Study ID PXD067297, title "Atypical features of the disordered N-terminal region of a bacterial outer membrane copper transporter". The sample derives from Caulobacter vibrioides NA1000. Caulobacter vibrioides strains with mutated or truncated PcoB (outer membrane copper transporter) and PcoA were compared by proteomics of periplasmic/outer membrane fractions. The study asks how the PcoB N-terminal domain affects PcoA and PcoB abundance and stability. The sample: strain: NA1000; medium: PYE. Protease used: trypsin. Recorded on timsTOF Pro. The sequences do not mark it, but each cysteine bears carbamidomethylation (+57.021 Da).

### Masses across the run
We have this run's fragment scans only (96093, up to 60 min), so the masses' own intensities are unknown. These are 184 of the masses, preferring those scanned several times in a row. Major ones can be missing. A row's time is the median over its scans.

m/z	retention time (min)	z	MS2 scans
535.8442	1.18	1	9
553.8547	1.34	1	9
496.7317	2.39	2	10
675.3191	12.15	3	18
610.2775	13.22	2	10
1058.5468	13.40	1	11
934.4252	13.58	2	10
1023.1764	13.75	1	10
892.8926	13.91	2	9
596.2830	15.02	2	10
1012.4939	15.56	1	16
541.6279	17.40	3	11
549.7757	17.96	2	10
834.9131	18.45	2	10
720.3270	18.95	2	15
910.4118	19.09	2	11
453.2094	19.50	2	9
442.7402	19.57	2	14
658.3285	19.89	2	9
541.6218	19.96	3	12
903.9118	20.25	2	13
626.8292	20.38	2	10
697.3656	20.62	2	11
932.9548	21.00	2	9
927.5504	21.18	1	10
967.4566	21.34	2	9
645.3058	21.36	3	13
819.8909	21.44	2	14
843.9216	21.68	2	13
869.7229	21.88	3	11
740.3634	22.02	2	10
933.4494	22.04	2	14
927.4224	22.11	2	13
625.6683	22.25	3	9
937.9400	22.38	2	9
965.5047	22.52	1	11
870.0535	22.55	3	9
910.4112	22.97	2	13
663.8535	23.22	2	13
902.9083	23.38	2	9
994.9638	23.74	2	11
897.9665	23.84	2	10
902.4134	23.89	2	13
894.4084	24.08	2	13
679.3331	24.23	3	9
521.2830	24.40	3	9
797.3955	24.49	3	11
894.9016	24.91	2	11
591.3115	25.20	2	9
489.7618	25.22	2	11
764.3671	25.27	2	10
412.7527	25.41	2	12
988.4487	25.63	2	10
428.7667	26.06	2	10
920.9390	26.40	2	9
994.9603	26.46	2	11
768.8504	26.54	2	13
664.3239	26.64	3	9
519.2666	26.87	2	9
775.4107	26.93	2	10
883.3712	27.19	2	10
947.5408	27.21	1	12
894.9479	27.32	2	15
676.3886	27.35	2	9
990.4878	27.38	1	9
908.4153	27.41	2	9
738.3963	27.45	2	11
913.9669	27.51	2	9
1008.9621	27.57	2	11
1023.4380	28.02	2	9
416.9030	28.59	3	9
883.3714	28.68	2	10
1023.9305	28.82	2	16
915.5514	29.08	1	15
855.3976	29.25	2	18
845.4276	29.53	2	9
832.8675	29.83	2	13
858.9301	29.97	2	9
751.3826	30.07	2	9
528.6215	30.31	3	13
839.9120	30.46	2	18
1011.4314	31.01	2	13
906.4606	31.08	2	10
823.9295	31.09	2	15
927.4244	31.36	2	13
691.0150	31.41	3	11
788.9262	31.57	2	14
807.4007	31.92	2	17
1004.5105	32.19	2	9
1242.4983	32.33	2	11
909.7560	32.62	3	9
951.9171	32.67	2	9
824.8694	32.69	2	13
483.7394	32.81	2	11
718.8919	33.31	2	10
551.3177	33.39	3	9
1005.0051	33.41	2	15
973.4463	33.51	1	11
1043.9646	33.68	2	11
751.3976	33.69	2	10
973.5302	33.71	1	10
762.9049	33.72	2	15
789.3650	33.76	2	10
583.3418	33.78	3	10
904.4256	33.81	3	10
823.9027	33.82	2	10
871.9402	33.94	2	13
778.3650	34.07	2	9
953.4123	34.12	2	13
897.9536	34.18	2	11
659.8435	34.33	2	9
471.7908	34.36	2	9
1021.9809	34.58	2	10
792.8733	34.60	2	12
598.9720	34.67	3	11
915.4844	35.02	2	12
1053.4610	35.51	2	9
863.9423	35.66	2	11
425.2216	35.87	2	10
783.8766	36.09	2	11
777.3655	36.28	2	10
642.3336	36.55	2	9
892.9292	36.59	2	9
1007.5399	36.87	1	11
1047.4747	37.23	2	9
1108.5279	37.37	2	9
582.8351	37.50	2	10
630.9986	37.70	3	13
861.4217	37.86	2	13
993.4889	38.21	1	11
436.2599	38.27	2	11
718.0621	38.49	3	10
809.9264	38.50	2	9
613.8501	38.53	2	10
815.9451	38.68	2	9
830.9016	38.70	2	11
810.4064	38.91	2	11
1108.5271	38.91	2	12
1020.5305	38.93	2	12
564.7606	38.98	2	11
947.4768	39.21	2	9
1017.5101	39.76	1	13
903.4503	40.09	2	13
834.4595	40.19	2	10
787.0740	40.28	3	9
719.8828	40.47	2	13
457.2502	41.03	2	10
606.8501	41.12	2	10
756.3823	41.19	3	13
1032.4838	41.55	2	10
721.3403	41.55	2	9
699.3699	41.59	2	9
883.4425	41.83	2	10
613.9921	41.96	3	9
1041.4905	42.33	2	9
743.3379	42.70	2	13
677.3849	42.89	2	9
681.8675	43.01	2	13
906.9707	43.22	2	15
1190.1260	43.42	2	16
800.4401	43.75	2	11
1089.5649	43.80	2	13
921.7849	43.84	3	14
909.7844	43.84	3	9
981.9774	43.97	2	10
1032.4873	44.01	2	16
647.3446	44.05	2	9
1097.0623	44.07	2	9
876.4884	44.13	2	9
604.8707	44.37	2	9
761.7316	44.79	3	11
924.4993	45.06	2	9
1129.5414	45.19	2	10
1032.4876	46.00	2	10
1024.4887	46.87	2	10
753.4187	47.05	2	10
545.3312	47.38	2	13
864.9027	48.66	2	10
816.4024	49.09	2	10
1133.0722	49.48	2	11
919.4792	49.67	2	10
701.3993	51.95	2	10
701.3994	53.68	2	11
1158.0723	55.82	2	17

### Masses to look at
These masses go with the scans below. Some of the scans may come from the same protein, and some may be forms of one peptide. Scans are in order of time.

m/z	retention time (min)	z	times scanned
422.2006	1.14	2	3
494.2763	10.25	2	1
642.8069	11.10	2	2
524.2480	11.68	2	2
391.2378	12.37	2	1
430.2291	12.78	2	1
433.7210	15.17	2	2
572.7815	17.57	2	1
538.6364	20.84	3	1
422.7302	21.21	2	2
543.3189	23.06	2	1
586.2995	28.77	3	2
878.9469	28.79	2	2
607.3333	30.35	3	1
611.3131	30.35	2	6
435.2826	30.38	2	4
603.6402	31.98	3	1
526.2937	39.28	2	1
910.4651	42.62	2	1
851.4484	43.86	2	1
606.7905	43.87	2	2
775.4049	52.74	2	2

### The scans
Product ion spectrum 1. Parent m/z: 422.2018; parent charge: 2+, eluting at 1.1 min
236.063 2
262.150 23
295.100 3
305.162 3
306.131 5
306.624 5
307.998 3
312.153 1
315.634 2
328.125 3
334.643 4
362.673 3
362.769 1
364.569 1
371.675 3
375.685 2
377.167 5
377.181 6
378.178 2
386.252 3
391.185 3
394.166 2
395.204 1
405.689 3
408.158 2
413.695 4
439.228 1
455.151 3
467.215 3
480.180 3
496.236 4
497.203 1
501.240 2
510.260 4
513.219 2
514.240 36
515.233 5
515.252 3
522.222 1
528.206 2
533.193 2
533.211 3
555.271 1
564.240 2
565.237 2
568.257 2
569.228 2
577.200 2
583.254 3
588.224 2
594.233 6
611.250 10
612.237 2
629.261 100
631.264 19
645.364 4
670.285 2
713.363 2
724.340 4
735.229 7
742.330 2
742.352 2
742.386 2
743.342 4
Peak identities: y2 (262.15); y3 (377.18); y4 (514.24); y5 (629.26); y6 (742.35); y6 2+ (371.68); y4-H2O (496.24); y4-NH3 (497.20); y5-H2O (611.25); y5-NH3 (612.24); y5-H2O 2+ (306.13); y5-NH3 2+ (306.62); y6-H2O (724.34); y6-H2O 2+ (362.67); b3-H2O (312.15); b5-H2O (564.24); precursor-NH3 2+ (413.70); internal-DHDS (455.15)
Candidate: TIDHDSR, almost certain, 99%

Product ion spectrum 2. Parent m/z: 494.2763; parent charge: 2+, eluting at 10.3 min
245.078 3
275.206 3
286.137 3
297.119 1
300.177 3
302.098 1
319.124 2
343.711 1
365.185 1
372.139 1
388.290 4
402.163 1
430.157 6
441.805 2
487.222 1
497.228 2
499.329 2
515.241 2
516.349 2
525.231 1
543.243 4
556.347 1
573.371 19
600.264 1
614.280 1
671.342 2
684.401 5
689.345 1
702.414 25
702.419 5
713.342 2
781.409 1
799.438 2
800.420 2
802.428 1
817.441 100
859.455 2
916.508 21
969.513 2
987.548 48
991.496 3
Peak identities: y2 (275.21); y3 (388.29); y4 (516.35); y5 (573.37); y6 (702.41); y7 (817.44); y8 (916.51); b3 (286.14); b6 (600.26); b7 (713.34); y4-NH3 (499.33); y5-NH3 (556.35); y6-H2O (684.40); y7-H2O (799.44); y7-NH3 (800.42); precursor (987.55); internal-DE (245.08); internal-DEG (302.10); internal-DEGQ (430.16)
Candidate: AVDEGQLKK, almost certain, 99%

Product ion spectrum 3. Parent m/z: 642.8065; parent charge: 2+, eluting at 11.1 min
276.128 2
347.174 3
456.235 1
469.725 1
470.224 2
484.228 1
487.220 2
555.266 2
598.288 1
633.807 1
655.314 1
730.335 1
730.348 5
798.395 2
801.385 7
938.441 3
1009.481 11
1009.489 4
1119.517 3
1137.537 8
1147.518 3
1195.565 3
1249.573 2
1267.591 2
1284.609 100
Peak identities: y6 (487.22); y8 (730.35); y9 (801.39); y10 (938.44); y10 2+ (469.73); y11 (1009.48); y12 (1137.54); b3 (347.17); b4 (484.23); b5 (555.27); b7 (798.40); b12 (1195.57); b12 2+ (598.29); y12-H2O (1119.52); a4 (456.24); precursor-H2O 2+ (633.81); precursor (1284.61); y10 2+ isotope (470.22)
Candidate: FQAHASRPAGDGA, almost certain, 99%

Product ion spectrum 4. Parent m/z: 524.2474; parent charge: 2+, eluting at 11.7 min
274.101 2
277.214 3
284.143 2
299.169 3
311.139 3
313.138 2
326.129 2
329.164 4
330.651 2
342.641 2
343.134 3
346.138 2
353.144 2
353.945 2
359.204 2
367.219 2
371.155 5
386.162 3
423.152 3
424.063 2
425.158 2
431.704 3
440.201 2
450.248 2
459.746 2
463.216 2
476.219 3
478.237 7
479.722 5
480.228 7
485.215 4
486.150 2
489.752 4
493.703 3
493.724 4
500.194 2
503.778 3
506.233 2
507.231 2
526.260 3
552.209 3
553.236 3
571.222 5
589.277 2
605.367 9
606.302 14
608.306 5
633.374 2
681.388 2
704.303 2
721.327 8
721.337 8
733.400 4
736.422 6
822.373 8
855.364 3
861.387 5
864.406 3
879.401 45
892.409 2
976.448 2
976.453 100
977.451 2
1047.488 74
Peak identities: y4 (478.24); y5 (606.30); y6 (721.33); y7 (822.37); y8 (879.40); y8 2+ (440.20); y9 (976.45); y5-NH3 (589.28); y6-NH3 (704.30); y8-H2O (861.39); y9-H2O 2+ (479.72); b9-H2O (855.36); precursor (1047.49); internal-GTD (274.10); internal-PGTD (371.16); y9 isotope (977.45)
Candidate: APGTDQATMR, almost certain, 99%

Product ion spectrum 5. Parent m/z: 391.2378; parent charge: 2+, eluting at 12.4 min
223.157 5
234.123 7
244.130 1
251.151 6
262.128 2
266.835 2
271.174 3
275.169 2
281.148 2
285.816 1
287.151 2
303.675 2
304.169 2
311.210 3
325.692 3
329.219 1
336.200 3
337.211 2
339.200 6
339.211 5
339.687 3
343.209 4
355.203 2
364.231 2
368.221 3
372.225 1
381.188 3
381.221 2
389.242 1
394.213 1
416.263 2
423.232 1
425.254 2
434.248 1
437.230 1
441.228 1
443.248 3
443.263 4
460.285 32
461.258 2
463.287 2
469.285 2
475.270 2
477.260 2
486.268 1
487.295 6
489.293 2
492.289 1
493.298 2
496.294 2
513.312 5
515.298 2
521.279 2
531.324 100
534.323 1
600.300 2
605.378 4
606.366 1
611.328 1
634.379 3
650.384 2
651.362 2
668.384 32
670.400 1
Peak identities: y4 (460.29); y5 (531.32); y6 (668.38); b2 (251.15); y2-NH3 (271.17); y3-NH3 (372.23); y4-NH3 (443.26); y5-H2O (513.31); y6-H2O (650.38); y6-NH3 (651.36); y6-H2O 2+ (325.69); a2 (223.16); internal-AAT (244.13); internal-HAAT (381.19)
Candidate: LHAATLR, highly likely, 90%

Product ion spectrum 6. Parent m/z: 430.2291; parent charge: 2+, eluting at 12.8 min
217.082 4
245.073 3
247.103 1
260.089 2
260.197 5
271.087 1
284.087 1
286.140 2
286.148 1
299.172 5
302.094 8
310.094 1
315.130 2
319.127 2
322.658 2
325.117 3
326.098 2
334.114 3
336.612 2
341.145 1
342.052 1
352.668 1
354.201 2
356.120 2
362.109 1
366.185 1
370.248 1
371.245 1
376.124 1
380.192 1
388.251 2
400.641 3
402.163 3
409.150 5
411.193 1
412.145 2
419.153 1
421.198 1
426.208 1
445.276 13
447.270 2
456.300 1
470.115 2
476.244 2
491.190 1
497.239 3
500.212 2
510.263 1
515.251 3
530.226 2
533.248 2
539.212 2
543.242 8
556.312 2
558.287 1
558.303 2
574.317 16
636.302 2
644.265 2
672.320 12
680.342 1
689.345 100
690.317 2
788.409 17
Compared with scan 2, this peptide measures about 128.09 Da lighter. Shared peaks include scan 2's b3. Shifted by that mass: that scan's y3 to 260.20 (y2 here), y4 to 388.25 (y3 here), y5 to 445.28 (y4 here), y6 to 574.32 (y5 here), y7 to 689.35 (y6 here).
Peak identities: y2 (260.20); y3 (388.25); y4 (445.28); y5 (574.32); y6 (689.35); y7 (788.41); b3 (286.14); y5-H2O (556.31); y6-NH3 (672.32); internal-GQL (299.17); internal-EGQ (315.13)
Candidate: AVDEGQLK, almost certain, 99%

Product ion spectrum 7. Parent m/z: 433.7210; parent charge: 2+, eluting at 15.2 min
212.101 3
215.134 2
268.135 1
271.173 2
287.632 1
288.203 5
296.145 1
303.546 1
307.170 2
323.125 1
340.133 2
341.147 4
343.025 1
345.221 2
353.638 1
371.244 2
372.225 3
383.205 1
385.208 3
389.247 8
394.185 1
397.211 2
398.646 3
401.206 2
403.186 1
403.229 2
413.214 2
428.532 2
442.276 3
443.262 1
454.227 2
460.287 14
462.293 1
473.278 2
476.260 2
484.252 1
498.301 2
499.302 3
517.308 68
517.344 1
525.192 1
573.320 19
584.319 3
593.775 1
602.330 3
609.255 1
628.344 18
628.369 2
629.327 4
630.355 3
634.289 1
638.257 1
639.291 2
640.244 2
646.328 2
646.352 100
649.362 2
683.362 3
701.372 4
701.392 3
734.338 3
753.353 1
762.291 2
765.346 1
Peak identities: y2 (288.20); y3 (389.25); y4 (460.29); y5 (517.31); y6 (646.35); y2-NH3 (271.17); y3-NH3 (372.23); y4-H2O (442.28); y4-NH3 (443.26); y5-H2O (499.30); y6-H2O (628.34); y6-NH3 (629.33)
Candidate: GYEGATIR, almost certain, 99%

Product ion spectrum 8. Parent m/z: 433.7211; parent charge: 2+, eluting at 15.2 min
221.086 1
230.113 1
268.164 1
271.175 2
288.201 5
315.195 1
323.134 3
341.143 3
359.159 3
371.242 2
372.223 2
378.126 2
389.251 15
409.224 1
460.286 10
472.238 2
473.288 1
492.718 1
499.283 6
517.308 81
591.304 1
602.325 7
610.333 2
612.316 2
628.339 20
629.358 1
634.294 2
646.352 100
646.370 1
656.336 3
Same precursor as scan 7 and at about the same time. The peaks in common include scan 7's y2, y3, y4, y5 and y6.
Peak identities: y2 (288.20); y3 (389.25); y4 (460.29); y5 (517.31); y6 (646.35); y2-NH3 (271.18); y3-H2O (371.24); y3-NH3 (372.22); y6-H2O (628.34); internal-GAT (230.11)
Candidate: GYEGATIR, almost certain, 99%

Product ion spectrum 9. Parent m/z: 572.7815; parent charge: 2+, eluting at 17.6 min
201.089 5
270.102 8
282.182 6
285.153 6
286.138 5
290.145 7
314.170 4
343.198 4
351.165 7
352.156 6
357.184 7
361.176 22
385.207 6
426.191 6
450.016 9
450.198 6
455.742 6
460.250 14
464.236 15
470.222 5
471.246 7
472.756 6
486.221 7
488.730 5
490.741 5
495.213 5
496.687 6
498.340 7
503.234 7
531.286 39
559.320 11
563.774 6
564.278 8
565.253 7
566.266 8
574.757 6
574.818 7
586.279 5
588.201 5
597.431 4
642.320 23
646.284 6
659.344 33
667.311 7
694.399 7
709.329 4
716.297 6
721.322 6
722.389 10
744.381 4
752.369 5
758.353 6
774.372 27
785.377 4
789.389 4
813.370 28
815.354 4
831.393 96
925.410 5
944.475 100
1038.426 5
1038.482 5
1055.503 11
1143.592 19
Peak identities: y2 (290.15); y4 (460.25); y5 (531.29); y6 (659.34); y7 (774.37); y8 (831.39); y9 (944.48); b2 (201.09); b3 (314.17); b5 (486.22); y6-NH3 (642.32); y10-H2O (1055.50); precursor-H2O 2+ (563.77); internal-LGD (286.14); precursor-H2O 2+ isotope (564.28)
Candidate: AELGDQAVADR, almost certain, 99%

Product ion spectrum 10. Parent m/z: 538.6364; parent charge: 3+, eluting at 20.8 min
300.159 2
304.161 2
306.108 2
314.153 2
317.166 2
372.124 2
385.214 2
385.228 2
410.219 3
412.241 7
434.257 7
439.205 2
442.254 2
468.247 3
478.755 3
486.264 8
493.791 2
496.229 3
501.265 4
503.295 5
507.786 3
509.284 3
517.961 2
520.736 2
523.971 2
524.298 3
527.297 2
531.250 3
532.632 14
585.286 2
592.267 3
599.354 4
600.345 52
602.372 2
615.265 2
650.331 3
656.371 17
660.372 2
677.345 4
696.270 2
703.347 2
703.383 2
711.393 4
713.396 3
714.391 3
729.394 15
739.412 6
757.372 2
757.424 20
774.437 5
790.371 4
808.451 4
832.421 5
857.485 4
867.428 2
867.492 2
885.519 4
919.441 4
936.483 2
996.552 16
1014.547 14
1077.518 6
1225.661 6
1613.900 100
Peak identities: y4 (503.30); y5 (600.35); y6 (729.39); y7 (857.49); b3 (385.21); b4 (486.26); b5 (599.35); b6 (656.37); b7 (757.42); b8 (885.52); b9 (1014.55); b9 2+ (507.79); b11 (1225.66); b7-H2O (739.41); b8-H2O (867.49); b8-H2O 2+ (434.26); b9-H2O (996.55); b13-H2O 2+ (711.39); precursor-H2O 3+ (532.63); precursor (1613.90)
Candidate: RIDTLGTKEPNITR, almost certain, 99%

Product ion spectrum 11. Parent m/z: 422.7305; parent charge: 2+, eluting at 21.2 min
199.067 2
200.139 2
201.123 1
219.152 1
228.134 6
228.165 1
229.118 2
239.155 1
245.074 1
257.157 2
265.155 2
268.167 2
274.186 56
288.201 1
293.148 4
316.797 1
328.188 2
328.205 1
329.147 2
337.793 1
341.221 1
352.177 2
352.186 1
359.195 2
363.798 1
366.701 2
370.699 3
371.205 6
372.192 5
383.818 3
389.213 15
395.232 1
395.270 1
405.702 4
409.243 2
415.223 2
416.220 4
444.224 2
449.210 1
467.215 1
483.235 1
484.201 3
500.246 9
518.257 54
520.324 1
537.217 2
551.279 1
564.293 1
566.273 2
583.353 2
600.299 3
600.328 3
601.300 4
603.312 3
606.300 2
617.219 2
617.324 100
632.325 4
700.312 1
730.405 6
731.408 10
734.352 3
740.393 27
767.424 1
Peak identities: y2 (274.19); y3 (389.21); y4 (518.26); y5 (617.32); y6 (730.41); b2 (228.13); y2-NH3 (257.16); y3-H2O (371.21); y3-NH3 (372.19); y4-H2O (500.25); y5-NH3 (600.30); a2 (200.14); internal-VE-CO (201.12); internal-VE (229.12)
Candidate: NLVEDVR, almost certain, 99%

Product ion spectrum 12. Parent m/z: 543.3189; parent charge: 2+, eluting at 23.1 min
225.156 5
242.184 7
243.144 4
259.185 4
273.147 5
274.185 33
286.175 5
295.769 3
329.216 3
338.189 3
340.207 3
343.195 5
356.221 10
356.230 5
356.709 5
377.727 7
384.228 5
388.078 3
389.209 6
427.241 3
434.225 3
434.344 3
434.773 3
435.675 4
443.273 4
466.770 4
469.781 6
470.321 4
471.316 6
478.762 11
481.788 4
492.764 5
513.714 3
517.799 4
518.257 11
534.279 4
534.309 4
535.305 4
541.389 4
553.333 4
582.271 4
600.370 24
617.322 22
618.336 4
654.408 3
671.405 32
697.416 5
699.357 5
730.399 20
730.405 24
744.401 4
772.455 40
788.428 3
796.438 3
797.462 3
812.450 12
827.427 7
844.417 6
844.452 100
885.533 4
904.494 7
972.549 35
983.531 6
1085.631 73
Relative to scan 11, this peptide measures about 241.18 Da heavier. The peaks in common include scan 11's y2, y3, y4, y5 and y6.
Peak identities: y2 (274.19); y3 (389.21); y4 (518.26); y5 (617.32); y6 (730.41); y7 (844.45); y8 (972.55); b2 (242.18); b3 (356.23); b6 (697.42); b7 (812.45); y6-H2O 2+ (356.71); y7-NH3 (827.43); b2-NH3 (225.16); b6-H2O 2+ (340.21); precursor-H2O 2+ (534.31); precursor (1085.63); internal-KN (243.14)
Candidate: LKNLVEDVR, almost certain, 99%

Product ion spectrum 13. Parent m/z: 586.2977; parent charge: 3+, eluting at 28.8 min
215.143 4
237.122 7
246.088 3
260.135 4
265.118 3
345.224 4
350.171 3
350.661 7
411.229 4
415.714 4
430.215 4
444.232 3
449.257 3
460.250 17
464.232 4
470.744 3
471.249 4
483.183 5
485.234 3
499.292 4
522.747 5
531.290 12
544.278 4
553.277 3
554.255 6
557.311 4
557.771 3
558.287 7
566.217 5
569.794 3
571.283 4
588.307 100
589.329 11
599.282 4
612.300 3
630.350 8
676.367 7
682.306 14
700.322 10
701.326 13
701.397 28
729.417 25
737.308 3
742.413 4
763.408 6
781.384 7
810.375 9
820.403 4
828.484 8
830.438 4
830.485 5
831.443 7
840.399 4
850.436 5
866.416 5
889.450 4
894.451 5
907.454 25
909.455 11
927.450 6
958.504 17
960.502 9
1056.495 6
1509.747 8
Peak identities: y3 (345.22); y4 (460.25); y5 (531.29); y6 (588.31); y7 (701.40); y8 (830.44); y8 2+ (415.71); y10 (958.50); y16 3+ (553.28); b4 (485.23); b5 (599.28); b6 (700.32); b9 (927.45); b10 (1056.50); y6-NH3 (571.28); y10-H2O 2+ (470.74); y16-H2O 2+ (820.40); b6-H2O (682.31); b7-H2O (781.38); b9-H2O (909.46); y10-H2O 2+ isotope (471.25)
Candidate: VEQQNTVGAELGADAVR, almost certain, 99%

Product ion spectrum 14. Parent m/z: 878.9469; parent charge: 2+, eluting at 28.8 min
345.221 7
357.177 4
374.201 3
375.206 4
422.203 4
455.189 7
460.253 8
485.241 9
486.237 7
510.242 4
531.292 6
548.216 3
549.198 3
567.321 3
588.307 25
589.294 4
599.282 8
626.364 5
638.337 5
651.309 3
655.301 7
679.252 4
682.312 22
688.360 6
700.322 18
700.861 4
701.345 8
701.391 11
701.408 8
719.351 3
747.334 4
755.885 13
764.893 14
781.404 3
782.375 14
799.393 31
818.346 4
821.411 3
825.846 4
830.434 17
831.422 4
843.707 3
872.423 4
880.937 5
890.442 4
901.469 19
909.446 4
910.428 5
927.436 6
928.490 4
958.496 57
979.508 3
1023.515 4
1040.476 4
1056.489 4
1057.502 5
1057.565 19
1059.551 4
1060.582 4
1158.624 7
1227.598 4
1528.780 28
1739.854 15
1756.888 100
Same neutral mass as scan 13, at another charge and at about the same time. The peaks in common include scan 13's b10, y3, y4, y5, y6, y7, y8 and y10.
Peak identities: y3 (345.22); y4 (460.25); y5 (531.29); y6 (588.31); y7 (701.39); y8 (830.43); y9 (901.47); y10 (958.50); y11 (1057.57); y12 (1158.62); y14 2+ (700.86); y15 (1528.78); y15 2+ (764.89); b3 (357.18); b4 (485.24); b5 (599.28); b6 (700.32); b7 (799.39); b9 (927.44); b10 (1056.49); y15-H2O 2+ (755.89); b6-H2O (682.31); b7-NH3 (782.38); b9-H2O (909.45); b9-NH3 (910.43); precursor (1756.89); b10 isotope (1057.50)
Candidate: VEQQNTVGAELGADAVR, almost certain, 99%

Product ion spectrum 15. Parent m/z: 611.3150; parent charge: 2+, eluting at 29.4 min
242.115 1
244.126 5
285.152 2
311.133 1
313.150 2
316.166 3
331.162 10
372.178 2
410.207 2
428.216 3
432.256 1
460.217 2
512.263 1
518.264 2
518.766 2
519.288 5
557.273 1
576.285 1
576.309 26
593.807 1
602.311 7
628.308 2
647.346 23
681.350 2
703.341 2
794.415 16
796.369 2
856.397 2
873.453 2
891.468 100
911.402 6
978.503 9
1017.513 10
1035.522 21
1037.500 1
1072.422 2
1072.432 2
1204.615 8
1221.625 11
Peak identities: y4 (432.26); y5 (519.29); y6 (576.31); y7 (647.35); y8 (794.42); y9 (891.47); y10 (978.50); y11 (1035.52); y11 2+ (518.26); b3 (244.13); b4 (331.16); b5 (428.22); b8 (703.34); y9-H2O (873.45); y11-H2O (1017.51); b4-H2O (313.15); b5-H2O (410.21); b6-H2O (557.27); b7-H2O (628.31); precursor-H2O 2+ (602.31); precursor (1221.63); internal-GSP (242.12); internal-PFA (316.17); internal-PFAGS (460.22); y11 2+ isotope (518.77)
Candidate: SVGSPFAGSISGR, almost certain, 99%

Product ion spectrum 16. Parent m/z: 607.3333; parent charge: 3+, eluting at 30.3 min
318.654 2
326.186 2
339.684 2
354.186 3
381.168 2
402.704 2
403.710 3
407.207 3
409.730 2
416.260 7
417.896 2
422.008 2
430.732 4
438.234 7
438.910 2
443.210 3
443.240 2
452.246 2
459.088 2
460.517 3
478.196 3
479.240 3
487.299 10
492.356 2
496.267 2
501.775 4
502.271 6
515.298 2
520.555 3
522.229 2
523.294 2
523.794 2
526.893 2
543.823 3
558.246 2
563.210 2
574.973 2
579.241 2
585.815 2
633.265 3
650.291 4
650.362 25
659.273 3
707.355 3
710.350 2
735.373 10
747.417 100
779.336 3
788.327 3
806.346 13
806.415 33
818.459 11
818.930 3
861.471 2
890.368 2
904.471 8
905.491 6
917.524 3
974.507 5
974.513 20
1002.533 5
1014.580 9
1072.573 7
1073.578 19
Peak identities: y4 (416.26); y5 (487.30); y6 (650.36); y7 (747.42); y8 (818.46); y8 2+ (409.73); y9 (917.52); y10 (1014.58); b6 2+ (318.65); b7 (735.37); b8 (806.42); b8 2+ (403.71); b9 2+ (452.25); b10 (1002.53); b10 2+ (501.78); b11 (1073.58); b12 2+ (585.82); b9-H2O 2+ (443.24)
Candidate: VPQSHSVAPVAPYAGALR, almost certain, 99%

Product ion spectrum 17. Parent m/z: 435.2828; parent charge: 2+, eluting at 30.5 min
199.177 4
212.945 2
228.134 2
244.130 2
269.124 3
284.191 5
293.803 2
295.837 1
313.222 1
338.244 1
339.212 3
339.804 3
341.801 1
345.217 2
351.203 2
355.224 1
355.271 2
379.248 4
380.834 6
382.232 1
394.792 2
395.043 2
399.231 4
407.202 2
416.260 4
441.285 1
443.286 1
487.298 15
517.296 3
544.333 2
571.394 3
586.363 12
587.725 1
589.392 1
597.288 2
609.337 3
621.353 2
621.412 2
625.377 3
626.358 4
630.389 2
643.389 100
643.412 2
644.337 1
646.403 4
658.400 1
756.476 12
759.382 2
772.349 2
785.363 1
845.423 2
Peak identities: y3 (416.26); y4 (487.30); y5 (586.36); y6 (643.39); y7 (756.48); y3-NH3 (399.23); y6-NH3 (626.36); a2 (199.18); internal-GVA (228.13)
Candidate: LIGVALQR, almost certain, 99%

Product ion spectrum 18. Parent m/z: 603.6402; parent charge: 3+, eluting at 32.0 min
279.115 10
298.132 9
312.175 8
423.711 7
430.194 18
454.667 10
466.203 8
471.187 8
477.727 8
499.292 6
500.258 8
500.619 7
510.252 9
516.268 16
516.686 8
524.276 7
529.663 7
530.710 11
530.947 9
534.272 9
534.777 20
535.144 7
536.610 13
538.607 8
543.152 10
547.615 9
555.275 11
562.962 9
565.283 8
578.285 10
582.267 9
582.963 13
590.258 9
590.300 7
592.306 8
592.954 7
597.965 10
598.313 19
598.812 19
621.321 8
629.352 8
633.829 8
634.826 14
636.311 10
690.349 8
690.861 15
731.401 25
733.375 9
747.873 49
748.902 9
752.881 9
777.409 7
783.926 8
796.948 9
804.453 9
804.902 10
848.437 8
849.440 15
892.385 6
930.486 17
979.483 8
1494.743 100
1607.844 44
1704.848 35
Peak identities: y2 (312.18); y4 (516.27); y5 (629.35); y8 (930.49); y9 2+ (534.27); y10 2+ (598.31); y11 2+ (633.83); y12 2+ (690.35); y13 (1494.74); y13 2+ (747.87); y14 (1607.84); b4 (430.19); b11-NH3 2+ (582.27); precursor-NH3 3+ (597.97); internal-QHAE (466.20); y10 2+ isotope (598.81)
Candidate: NSIDLAQHAETLGFHR, almost certain, 99%

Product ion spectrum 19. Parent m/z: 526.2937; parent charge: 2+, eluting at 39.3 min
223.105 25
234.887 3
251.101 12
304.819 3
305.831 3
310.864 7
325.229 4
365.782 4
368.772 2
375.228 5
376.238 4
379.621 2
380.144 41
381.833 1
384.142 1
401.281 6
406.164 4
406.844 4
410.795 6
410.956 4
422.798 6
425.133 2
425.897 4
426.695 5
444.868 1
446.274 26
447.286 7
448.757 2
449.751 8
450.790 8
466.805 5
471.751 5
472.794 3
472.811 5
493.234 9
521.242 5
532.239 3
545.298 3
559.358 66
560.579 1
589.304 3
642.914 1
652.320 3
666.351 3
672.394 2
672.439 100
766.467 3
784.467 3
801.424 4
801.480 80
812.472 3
Peak identities: y3 (375.23); y4 (446.27); y5 (559.36); y6 (672.44); y7 (801.48); b2 (251.10); b3 (380.14); b4 (493.23); y7-NH3 (784.47); a2 (223.11)
Candidate: SYEILASLR, about even, 50% / SYEILASIR, about even, 50%
The sequence fits with Ile and with Leu.

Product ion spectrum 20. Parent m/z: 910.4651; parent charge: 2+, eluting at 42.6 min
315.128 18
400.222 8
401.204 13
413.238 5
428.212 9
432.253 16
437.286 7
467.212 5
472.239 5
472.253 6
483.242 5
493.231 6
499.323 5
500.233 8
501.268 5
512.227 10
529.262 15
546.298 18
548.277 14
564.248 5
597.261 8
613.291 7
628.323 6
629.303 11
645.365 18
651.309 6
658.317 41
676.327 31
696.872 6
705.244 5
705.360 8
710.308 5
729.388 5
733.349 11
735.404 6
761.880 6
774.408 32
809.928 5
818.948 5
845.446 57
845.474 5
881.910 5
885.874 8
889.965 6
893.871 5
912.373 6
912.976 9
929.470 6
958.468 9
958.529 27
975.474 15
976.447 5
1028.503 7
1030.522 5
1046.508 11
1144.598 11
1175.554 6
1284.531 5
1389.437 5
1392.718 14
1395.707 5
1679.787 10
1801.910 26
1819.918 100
Peak identities: y4 (432.25); y5 (546.30); y6 (645.37); y7 (774.41); y8 (845.45); y9 (958.53); y11 (1144.60); y13 (1392.72); b3 (315.13); b4 (428.21); b5 (529.26); b6 (676.33); b7 (733.35); b9 (975.47); b10 (1046.51); b11 (1175.55); b5-NH3 (512.23); b6-H2O (658.32); b10-H2O (1028.50); a5 (501.27); precursor (1819.92); internal-LAEV (413.24); internal-EQIT (472.24)
Candidate: GEQITFGELAEVNGTVR, almost certain, 99%

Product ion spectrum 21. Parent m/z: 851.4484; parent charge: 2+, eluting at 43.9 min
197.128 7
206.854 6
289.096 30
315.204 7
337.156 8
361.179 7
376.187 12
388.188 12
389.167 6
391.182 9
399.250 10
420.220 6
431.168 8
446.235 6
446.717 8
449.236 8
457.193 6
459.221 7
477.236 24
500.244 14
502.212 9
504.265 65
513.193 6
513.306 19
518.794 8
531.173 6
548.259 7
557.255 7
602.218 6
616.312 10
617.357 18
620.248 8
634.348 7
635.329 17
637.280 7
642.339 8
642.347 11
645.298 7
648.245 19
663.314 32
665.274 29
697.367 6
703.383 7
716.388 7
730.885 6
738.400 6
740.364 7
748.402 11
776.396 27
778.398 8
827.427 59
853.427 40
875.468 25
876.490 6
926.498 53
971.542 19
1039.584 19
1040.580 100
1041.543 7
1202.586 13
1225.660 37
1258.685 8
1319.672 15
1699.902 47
Peak identities: y3 (315.20); y5 (513.31); y6 (642.35); y8 (827.43); y9 (926.50); y10 (1039.58); y11 (1225.66); b4 (477.24); b5 (663.31); b6 (776.40); b7 (875.47); b3-H2O (388.19); b4-H2O (459.22); b5-H2O (645.30); a6 (748.40)
Candidate: EIYAWIVGQEPTPAK, almost certain, 99%

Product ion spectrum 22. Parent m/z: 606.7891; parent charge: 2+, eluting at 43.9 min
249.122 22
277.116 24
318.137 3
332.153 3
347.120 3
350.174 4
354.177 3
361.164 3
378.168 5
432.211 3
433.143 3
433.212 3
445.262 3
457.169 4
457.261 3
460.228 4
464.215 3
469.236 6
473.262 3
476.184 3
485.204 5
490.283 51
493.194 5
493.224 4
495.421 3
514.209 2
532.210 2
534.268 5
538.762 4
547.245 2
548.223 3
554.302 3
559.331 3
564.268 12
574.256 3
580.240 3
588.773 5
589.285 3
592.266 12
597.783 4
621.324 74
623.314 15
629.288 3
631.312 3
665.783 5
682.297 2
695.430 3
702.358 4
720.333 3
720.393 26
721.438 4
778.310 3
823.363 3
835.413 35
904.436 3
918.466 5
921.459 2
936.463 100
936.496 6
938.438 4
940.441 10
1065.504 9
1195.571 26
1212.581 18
Peak identities: y4 (490.28); y5 (621.32); y6 (720.39); y7 (835.41); y8 (936.46); y9 (1065.50); b2 (277.12); b3 (378.17); b4 (493.19); b5 (592.27); y4-NH3 (473.26); y8-H2O (918.47); y8-NH3 2+ (460.23); b5-H2O (574.26); a2 (249.12); a3 (350.17); a5 (564.27); precursor-H2O 2+ (597.78); precursor (1212.58)
Candidate: FETDVMAMIR, almost certain, 99%

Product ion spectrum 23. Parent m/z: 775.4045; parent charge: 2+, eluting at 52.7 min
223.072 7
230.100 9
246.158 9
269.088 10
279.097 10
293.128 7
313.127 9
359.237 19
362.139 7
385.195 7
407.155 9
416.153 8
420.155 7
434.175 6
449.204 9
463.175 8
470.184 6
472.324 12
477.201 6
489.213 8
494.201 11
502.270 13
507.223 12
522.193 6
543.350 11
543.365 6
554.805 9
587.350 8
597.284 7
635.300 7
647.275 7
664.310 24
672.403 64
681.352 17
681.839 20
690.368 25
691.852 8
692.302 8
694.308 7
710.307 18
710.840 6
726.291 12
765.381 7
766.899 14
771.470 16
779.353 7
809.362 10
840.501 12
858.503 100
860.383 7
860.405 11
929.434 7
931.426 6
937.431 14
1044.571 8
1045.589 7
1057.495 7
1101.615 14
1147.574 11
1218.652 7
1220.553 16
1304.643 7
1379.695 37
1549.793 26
Peak identities: y2 (246.16); y3 (359.24); y4 (472.32); y5 (543.37); y6 (672.40); y7 (771.47); y8 (858.50); y9 (1044.57); y10 (1101.62); y12 (1379.70); b4 (449.20); b6 (692.30); b12 (1304.64); y8-H2O (840.50); y12-H2O 2+ (681.35); y12-NH3 2+ (681.84); b8-H2O (860.38); a6 (664.31); precursor-NH3 2+ (766.90); precursor (1549.79); internal-YD (279.10)
Candidate: AVYDGWSVEALLAR, almost certain, 99%

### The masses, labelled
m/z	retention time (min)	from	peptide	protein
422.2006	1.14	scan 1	TIDHDSR	FAD assembly factor SdhE (A0A0H3CAN3)
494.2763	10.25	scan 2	AVDEGQLKK	TetR family transcriptional regulator (A0A0H3C4K4)
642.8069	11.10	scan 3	FQAHASRPAGDGA	FAD assembly factor SdhE (A0A0H3CAN3)
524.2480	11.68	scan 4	APGTDQATMR	Luciferase-like monooxygenase (A0A0H3C8T7)
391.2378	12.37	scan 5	LHAATLR	Proline hydroxylase (A0A0H3C9F8)
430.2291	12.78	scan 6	AVDEGQLK	TetR family transcriptional regulator (A0A0H3C4K4)
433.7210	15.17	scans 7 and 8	GYEGATIR	TetR family transcriptional regulator (A0A0H3C4K4)
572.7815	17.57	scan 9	AELGDQAVADR	Proline hydroxylase (A0A0H3C9F8)
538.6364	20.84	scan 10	RIDTLGTKEPNITR	secD
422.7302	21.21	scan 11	NLVEDVR	secD
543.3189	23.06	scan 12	LKNLVEDVR	secD
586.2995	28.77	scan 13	VEQQNTVGAELGADAVR	secD
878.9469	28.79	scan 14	VEQQNTVGAELGADAVR	secD
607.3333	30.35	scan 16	VPQSHSVAPVAPYAGALR	Proline hydroxylase (A0A0H3C9F8)
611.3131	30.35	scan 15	SVGSPFAGSISGR	secD
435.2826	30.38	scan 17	LIGVALQR	TetR family transcriptional regulator (A0A0H3C4K4)
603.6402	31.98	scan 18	NSIDLAQHAETLGFHR	Luciferase-like monooxygenase (A0A0H3C8T7)
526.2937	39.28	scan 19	SYEILASLR (I or L uncertain)	Luciferase-like monooxygenase (A0A0H3C8T7)
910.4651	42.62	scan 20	GEQITFGELAEVNGTVR	secD
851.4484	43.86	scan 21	EIYAWIVGQEPTPAK	FAD assembly factor SdhE (A0A0H3CAN3)
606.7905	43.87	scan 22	FETDVMAMIR	FAD assembly factor SdhE (A0A0H3CAN3)
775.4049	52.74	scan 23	AVYDGWSVEALLAR	TetR family transcriptional regulator (A0A0H3C4K4)

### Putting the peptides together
- Scans 1, 3, 21 and 22: 4 peptides of FAD assembly factor SdhE (CCNA_01921, A0A0H3CAN3). These scans cover residues 2-8, 57-81 and 85-97 of its 97 residues.
- Scans 2, 6, 7, 8, 17 and 23: 5 peptides of TetR family transcriptional regulator (CCNA_00769, A0A0H3C4K4). These scans cover residues 44-51, 150-166 and 188-201 of its 215 residues.
- Scans 4, 18 and 19: 3 peptides of Luciferase-like monooxygenase (CCNA_02034, A0A0H3C8T7). These scans cover residues 35-50, 120-129 and 328-336 of its 337 residues.
- Scans 5, 9 and 16: 3 peptides of Proline hydroxylase (CCNA_02573, A0A0H3C9F8). These scans cover residues 72-89 and 214-231 of its 247 residues.
- Scans 10, 11, 12, 13, 14, 15 and 20: 6 peptides of Protein translocase subunit SecD (secD, A0A0H3C9Q4). These scans cover residues 71-79, 84-100, 119-131, 170-183 and 352-368 of its 532 residues.